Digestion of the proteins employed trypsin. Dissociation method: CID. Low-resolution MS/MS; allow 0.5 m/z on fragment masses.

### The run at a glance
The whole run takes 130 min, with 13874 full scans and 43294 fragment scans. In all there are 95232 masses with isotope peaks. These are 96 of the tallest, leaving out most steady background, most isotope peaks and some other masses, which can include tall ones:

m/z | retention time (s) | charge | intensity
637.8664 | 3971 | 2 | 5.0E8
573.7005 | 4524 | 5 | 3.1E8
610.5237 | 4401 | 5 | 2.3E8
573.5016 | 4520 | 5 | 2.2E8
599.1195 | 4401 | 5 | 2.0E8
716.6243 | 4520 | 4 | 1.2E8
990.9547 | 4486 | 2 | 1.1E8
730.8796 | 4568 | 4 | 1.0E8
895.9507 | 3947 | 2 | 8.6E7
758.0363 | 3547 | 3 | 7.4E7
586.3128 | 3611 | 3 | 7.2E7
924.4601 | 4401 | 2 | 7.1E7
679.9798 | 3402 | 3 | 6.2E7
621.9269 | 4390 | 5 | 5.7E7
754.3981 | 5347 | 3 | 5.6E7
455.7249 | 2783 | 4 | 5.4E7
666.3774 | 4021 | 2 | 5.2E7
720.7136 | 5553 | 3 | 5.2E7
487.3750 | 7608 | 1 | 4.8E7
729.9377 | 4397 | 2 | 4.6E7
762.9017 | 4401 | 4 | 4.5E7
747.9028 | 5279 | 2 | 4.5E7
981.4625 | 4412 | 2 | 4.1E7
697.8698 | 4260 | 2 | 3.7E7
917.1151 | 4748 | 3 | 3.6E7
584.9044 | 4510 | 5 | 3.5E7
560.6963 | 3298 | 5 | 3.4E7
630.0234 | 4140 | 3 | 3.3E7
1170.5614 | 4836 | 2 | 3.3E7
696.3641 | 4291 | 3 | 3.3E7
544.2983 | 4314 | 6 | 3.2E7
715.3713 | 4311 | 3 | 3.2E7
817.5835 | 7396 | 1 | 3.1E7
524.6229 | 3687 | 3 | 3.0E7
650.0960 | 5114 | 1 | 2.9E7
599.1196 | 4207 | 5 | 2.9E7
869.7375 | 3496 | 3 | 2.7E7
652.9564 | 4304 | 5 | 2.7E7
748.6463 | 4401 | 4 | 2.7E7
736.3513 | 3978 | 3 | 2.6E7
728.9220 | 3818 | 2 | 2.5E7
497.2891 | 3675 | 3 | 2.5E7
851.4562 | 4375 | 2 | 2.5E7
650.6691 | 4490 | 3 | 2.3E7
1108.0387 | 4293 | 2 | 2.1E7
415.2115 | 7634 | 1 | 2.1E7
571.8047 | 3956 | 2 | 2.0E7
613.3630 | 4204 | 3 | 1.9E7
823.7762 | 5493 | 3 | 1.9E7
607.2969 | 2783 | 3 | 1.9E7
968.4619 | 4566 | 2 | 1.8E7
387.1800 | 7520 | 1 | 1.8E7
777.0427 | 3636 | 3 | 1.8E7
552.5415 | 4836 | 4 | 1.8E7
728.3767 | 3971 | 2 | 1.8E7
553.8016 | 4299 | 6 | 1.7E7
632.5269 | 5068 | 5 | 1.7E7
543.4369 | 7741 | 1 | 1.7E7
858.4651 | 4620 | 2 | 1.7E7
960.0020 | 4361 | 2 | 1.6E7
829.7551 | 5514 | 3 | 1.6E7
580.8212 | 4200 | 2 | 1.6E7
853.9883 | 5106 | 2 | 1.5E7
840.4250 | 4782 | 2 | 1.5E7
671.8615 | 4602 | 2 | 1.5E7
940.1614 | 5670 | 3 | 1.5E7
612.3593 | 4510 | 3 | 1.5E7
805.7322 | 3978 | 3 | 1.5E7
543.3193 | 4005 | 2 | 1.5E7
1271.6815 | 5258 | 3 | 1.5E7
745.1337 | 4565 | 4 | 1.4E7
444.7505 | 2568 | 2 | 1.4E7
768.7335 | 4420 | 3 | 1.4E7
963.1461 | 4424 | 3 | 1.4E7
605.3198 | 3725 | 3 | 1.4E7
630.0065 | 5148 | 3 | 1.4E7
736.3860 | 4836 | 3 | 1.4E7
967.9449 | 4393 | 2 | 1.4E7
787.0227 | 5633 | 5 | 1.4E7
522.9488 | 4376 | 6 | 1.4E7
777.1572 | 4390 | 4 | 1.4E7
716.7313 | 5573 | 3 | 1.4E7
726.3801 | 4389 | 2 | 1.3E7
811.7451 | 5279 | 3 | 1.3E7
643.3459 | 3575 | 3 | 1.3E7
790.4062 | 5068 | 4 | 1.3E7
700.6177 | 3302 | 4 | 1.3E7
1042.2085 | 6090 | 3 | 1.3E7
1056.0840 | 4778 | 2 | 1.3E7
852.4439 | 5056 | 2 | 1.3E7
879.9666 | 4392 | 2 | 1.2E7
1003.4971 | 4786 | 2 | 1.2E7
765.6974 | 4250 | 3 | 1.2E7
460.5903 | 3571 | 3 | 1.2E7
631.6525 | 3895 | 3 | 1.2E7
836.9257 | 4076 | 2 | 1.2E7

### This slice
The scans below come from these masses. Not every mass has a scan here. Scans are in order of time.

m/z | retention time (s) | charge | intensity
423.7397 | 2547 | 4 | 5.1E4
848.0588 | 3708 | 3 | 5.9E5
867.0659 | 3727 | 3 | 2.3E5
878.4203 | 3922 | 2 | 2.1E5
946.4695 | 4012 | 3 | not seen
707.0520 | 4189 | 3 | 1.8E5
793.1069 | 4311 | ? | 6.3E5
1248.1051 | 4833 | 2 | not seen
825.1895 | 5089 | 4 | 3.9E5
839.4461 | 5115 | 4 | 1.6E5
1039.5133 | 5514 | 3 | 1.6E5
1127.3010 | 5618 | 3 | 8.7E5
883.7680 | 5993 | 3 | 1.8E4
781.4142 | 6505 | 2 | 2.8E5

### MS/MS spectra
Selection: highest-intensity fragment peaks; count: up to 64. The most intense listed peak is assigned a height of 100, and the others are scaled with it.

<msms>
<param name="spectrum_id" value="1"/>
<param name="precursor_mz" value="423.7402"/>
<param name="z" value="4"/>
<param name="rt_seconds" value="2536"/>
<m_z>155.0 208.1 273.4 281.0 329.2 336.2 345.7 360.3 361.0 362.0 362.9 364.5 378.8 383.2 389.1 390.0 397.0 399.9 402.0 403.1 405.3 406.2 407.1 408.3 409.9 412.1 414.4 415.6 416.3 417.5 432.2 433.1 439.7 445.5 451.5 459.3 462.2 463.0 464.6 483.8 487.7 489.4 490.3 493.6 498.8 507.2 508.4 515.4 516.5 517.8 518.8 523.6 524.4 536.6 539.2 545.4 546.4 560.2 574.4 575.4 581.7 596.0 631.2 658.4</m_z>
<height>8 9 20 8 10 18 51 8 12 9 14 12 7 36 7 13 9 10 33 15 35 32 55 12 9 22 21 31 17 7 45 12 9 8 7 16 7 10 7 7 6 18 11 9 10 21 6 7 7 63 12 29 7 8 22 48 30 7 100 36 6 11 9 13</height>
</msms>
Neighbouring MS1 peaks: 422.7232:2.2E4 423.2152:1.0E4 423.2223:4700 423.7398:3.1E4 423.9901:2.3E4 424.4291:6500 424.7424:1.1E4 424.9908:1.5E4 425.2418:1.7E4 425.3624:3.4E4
Peak assignments:
- y_4, 432.2
- y_5 +I, 545.4
- y_5++, 273.4
- y_6 +L, 658.4
- b_7++, 405.3
- b_9++ +PQ, 517.8
- b_9+++, 345.7
- b_10++ +L, 574.4
- b_10+++, 383.2
- b_4-NH3, 462.2
- y_4 iso1, 433.1
Best match: AGRH[Carbamidomethyl]C[Carbamidomethyl]AVPQLIATLK - very weak / [Carbamidomethyl]-AGRHC[Carbamidomethyl]AVPQLIATLK - very weak

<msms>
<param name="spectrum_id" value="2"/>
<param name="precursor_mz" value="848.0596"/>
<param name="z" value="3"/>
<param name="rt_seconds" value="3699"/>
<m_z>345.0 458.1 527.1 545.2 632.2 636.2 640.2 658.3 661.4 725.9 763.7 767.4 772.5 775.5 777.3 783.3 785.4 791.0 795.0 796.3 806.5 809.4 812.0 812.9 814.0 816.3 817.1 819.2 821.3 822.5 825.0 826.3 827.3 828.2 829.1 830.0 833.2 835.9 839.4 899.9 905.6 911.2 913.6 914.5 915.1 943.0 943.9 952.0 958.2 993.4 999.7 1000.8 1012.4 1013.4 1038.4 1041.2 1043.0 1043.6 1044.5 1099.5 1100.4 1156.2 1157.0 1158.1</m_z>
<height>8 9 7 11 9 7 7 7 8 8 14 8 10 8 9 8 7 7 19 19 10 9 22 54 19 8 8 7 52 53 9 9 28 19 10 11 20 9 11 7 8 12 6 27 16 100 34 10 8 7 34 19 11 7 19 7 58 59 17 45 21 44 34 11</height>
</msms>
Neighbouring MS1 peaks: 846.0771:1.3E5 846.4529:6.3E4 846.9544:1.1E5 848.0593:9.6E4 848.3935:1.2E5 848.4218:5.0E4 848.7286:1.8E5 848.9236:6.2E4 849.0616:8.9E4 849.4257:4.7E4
Peak assignments:
- y_5, 636.2
- y_11++, 661.4
- y_13++ +VE, 775.5
- y_14++ +D, 833.2
- y_15++ +Y, 914.5
- y_16++ +G, 943.0
- y_17++ +L, 999.7
- y_18++ +S, 1043.0
- y_19++ +I, 1099.5
- y_20++ +L, 1156.2
- b_3 +AC[Carbamidomethyl]L, 345.0
- b_4 +I, 458.1
- b_5 +S, 545.2
- b_6 +L, 658.3
- b_9 +GYD, 993.4
- b_6-H2O, 640.2
- b_14-H2O++, 795.0
- y_12++ or b_13++, 725.9
Best match: AC[Carbamidomethyl]LISLGYDVENDRQGDAEFNR - very strong

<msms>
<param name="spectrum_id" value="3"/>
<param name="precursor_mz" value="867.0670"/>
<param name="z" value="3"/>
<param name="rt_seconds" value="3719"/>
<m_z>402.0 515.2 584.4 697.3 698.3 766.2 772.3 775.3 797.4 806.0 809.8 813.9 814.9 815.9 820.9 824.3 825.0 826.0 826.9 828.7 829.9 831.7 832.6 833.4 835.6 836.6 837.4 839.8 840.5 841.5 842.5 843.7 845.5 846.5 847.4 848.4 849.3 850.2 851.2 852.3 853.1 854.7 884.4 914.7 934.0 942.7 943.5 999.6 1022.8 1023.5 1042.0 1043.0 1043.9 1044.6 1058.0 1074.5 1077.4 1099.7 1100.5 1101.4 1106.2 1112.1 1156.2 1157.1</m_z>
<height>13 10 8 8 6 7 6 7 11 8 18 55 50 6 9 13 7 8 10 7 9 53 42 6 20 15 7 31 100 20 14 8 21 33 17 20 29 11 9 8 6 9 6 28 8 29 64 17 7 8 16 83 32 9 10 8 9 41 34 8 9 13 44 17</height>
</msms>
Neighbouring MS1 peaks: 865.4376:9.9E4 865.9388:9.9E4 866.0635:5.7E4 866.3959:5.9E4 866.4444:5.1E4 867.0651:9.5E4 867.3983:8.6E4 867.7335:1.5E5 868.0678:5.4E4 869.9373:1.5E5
Peak assignments:
- y_13++, 775.3
- y_15++ +YD, 914.7
- y_17++ +LG, 999.6
- y_18++ +S, 1043.0
- y_19++ +I, 1099.7
- b_3 +[Carbamidomethyl]-AC[Carbamidomethyl]L, 402.0
- b_4 +I, 515.2
- b_7 +SLG, 772.3
- y_9-H2O, 1074.5
- y_16-H2O++, 934.0
- b_5-H2O, 584.4
- y_20++ or b_20++, 1156.2
Best match: [Carbamidomethyl]-AC[Carbamidomethyl]LISLGYDVENDRQGDAEFNR - very weak

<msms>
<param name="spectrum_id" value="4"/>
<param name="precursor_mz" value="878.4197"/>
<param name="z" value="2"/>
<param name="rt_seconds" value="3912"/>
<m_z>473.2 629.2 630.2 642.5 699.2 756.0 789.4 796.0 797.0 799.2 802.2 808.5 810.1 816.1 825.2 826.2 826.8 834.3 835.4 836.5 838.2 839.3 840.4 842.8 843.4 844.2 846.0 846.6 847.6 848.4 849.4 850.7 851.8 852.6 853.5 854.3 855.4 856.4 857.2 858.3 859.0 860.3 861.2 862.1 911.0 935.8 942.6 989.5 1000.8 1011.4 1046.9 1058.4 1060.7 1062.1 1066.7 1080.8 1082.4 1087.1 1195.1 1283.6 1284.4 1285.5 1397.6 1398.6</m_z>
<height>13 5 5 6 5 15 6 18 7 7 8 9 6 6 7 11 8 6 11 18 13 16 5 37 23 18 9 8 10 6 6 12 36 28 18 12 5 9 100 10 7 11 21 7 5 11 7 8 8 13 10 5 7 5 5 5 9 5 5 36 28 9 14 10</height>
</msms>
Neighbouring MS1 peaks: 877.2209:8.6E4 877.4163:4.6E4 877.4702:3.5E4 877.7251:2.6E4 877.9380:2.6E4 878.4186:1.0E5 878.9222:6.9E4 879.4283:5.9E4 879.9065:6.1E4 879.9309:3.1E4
Peak assignments:
- y_5, 629.2
- y_8 +WNE, 1058.4
- y_10 +PQ, 1283.6
- y_10++, 642.5
- y_11 +N, 1397.6
- y_11++, 699.2
- y_12++ +L, 756.0
- b_4, 473.2
- a_7, 856.4
- y_10 iso1, 1284.4
- y_11 iso1, 1398.6
Best match: [Carbamidomethyl]-STLNPQWNESFTFK - very weak

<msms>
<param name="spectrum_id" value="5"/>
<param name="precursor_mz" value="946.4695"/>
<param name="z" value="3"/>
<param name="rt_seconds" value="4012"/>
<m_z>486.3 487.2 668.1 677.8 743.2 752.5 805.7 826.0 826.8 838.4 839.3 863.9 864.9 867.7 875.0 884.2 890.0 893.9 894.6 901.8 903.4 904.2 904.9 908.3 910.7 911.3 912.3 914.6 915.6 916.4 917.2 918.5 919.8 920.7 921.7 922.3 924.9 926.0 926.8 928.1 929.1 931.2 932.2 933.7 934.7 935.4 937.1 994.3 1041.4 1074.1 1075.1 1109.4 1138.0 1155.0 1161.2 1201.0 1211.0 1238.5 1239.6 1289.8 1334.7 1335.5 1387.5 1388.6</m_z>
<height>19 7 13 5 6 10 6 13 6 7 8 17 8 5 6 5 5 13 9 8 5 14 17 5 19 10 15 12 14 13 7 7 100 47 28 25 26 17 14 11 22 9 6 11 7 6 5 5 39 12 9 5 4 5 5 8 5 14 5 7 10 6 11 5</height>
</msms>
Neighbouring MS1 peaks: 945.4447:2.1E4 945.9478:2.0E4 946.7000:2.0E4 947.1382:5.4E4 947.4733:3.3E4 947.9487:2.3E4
Peak assignments: no assignments
Best match: no peptide assigned

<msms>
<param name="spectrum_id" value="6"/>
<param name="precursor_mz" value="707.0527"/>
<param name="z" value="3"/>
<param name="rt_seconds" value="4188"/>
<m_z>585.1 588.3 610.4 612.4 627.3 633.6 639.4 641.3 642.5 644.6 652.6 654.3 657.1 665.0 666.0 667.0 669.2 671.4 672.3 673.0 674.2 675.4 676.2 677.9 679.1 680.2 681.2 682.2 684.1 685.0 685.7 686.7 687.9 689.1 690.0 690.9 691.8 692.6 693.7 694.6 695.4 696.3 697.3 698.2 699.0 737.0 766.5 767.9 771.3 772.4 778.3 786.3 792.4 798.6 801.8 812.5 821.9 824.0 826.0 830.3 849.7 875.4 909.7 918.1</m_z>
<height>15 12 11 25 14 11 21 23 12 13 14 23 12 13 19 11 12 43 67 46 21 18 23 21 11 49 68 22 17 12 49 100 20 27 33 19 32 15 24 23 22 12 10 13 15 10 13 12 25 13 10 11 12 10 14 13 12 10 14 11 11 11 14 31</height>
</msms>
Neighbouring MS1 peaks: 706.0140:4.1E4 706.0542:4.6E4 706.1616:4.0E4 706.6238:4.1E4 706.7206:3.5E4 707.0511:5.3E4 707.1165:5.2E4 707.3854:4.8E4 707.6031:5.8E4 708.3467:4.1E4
Peak assignments:
- y_5, 588.3
- y_10++, 610.4
- y_13++ +SVE, 767.9
- b_6, 672.3
- b_13++, 766.5
Best match: SRLLDSVEQDFQLEIAKK - strong

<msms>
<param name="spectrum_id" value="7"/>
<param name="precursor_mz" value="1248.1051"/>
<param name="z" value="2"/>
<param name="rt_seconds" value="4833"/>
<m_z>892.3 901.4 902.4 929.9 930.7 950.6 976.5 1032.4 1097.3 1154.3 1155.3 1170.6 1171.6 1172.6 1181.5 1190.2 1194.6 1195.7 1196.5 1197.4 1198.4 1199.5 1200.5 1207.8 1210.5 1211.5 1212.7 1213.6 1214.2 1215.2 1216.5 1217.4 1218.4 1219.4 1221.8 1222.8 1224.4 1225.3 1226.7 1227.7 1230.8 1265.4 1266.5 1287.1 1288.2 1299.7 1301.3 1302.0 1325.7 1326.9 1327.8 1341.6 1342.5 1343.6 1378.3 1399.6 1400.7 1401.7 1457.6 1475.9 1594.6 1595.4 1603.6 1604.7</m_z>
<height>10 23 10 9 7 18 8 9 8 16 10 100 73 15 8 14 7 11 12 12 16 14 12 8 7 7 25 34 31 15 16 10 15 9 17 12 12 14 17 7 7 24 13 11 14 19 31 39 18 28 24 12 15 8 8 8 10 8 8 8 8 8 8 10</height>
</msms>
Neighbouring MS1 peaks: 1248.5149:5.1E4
Peak assignments: no assignments
Best match: unassigned

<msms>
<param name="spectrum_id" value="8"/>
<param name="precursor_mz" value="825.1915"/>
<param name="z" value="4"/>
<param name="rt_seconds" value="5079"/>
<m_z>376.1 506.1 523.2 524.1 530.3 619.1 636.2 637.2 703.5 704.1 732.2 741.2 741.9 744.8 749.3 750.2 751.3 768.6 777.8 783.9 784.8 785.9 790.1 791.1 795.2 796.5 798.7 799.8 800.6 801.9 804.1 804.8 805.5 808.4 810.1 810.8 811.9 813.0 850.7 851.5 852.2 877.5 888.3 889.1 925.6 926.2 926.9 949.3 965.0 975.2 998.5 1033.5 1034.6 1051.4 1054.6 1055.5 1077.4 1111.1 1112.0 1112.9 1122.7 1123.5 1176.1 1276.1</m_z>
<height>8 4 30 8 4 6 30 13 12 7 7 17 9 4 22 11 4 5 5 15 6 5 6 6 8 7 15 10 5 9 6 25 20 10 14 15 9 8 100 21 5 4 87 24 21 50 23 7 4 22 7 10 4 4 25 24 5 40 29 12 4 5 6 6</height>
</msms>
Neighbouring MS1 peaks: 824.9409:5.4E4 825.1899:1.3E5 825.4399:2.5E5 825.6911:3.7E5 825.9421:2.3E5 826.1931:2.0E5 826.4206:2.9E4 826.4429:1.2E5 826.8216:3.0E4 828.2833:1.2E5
Peak assignments:
- y_3 +DNK, 376.1
- y_4 +F, 523.2
- y_5 +I, 636.2
- y_6 +L, 749.3
- y_8 +EA, 949.3
- y_9 +Q, 1077.4
- b_14++, 801.9
- b_18++, 1054.6
- b_18+++, 703.5
- b_19++ +I, 1111.1
- b_19+++, 741.2
- b_20+++ +Q, 783.9
- b_22+++ +EA, 850.7
- b_23+++ +L, 888.3
- b_24+++ +I, 926.2
- y_4-NH3, 506.1
- y_5-NH3, 619.1
- y_4 iso1, 524.1
- y_5 iso1, 637.2
- y_6 iso1, 750.2
Best match: SIVDYKPSLDLLEQQHQLIQEALIFDNK - strong

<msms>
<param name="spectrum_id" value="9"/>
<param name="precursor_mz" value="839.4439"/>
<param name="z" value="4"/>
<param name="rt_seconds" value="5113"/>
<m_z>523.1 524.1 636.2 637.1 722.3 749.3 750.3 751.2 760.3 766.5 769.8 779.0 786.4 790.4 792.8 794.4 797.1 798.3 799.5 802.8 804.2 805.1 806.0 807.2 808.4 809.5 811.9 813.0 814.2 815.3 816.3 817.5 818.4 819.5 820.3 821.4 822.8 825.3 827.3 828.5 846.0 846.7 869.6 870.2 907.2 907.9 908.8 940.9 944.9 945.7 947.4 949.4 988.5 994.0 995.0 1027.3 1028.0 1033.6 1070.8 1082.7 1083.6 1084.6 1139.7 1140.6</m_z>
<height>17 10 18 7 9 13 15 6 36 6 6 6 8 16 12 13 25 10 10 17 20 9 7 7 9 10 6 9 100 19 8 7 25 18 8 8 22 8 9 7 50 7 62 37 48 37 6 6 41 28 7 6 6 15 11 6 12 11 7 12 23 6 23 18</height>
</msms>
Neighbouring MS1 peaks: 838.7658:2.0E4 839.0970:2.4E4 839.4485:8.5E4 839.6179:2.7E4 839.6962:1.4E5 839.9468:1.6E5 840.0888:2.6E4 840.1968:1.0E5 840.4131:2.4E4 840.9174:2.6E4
Peak assignments: no assignments
Best match: no confident match

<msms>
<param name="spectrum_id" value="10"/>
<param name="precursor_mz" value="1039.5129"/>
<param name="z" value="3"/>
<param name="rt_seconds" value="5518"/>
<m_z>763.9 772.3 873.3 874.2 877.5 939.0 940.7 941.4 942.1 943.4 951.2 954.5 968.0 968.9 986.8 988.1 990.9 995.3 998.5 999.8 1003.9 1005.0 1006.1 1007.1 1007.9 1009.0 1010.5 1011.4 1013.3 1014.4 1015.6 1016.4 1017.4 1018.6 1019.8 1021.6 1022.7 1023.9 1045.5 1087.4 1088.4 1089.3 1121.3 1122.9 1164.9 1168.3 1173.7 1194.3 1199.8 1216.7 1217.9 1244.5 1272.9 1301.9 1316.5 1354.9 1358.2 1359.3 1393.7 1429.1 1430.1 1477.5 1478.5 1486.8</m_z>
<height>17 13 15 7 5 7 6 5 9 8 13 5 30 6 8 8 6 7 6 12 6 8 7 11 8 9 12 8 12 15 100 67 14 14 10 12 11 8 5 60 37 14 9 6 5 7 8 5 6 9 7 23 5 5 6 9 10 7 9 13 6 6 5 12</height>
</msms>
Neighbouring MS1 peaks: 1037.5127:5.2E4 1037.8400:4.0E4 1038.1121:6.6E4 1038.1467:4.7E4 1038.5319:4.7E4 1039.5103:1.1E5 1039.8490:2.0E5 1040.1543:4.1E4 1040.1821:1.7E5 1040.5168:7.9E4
Peak assignments:
- y_9, 873.3
- y_12 +DDL, 1216.7
- y_14 +NF, 1477.5
- y_19++, 1015.6
- y_25++, 1316.5
- b_10, 1087.4
- b_14++, 763.9
- b_16++ +LN, 877.5
- b_17++ +F, 951.2
- b_25++, 1358.2
- b_26++ +A, 1393.7
- b_27++ +A, 1429.1
- y_8 or b_7, 772.3
- y_9 iso1, 874.2
- b_10 iso1, 1088.4
- y_14 iso1, 1478.5
Best match: [Carbamidomethyl]-KEAVGDDESVPENVLNFDDLTADALAALK - weak / KEAVGDDE[Carbamidomethyl]SVPENVLNFDDLTADALAALK - very weak / KE[Carbamidomethyl]AVGDDESVPENVLNFDDLTADALAALK - very weak / KEAVGDD[Carbamidomethyl]ESVPENVLNFDDLTADALAALK - very weak

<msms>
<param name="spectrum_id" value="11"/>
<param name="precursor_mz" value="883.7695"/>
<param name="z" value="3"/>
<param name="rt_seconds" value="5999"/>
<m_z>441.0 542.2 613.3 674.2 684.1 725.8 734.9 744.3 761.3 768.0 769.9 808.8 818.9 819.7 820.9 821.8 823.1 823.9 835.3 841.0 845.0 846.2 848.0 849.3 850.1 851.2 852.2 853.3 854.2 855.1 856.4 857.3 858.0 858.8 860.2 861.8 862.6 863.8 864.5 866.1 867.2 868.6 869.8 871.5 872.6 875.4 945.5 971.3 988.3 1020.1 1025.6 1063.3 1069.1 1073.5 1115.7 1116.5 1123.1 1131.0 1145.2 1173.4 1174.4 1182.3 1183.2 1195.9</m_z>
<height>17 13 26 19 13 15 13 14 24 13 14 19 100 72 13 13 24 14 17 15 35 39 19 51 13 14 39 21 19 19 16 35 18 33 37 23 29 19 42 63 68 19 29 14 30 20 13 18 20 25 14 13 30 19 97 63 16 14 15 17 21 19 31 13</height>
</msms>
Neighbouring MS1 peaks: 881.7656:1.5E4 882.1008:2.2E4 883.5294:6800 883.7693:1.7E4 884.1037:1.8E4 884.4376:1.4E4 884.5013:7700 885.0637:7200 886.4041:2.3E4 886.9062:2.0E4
Peak assignments:
- y_6, 761.3
- b_20++, 1123.1
- y_7-H2O, 856.4
Best match: [Carbamidomethyl]-DLNDLAQELISSGTFNIDQIEEK - very weak

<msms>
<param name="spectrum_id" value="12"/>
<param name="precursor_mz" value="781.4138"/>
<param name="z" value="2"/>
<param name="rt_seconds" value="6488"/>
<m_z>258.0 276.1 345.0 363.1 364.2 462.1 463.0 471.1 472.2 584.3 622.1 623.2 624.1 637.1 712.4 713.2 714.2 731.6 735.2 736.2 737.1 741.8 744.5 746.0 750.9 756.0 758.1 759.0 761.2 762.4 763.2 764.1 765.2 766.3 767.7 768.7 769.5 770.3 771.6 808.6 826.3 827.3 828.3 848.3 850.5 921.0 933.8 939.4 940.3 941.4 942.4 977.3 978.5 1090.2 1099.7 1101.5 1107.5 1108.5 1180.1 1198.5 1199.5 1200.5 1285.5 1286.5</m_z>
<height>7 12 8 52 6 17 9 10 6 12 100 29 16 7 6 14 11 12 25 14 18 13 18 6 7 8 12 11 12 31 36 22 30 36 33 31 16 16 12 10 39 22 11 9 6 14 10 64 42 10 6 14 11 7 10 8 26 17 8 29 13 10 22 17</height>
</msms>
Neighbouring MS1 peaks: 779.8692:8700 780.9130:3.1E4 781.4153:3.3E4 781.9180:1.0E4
Peak assignments:
- y_2 +EK, 276.1
- y_3 +S, 363.1
- y_4 +V, 462.1
- y_5 +C[Carbamidomethyl], 622.1
- y_6 +L, 735.2
- y_7 +L, 848.3
- y_8 +E, 977.3
- y_2-H2O, 258.0
- y_3-H2O, 345.0
- y_3 iso1, 364.2
- y_5 iso1, 623.2
- y_6 iso1, 736.2
Best match: SDILRELLC[Carbamidomethyl]VSEK - very strong

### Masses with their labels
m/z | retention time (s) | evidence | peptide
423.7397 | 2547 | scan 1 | AGRH[Carbamidomethyl]C[Carbamidomethyl]AVPQLIATLK (only a guess)
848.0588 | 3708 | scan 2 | AC[Carbamidomethyl]LISLGYDVENDRQGDAEFNR
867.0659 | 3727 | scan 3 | [Carbamidomethyl]-AC[Carbamidomethyl]LISLGYDVENDRQGDAEFNR (only a guess)
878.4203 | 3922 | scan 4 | [Carbamidomethyl]-STLNPQWNESFTFK (only a guess)
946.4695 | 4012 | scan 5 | unlabelled
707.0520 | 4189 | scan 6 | SRLLDSVEQDFQLEIAKK
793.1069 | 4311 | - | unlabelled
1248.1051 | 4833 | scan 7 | unlabelled
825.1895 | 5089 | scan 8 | SIVDYKPSLDLLEQQHQLIQEALIFDNK
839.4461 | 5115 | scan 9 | unlabelled
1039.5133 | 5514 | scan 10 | [Carbamidomethyl]-KEAVGDDESVPENVLNFDDLTADALAALK (only a guess)
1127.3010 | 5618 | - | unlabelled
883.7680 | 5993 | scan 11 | [Carbamidomethyl]-DLNDLAQELISSGTFNIDQIEEK (only a guess)
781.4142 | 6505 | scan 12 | SDILRELLC[Carbamidomethyl]VSEK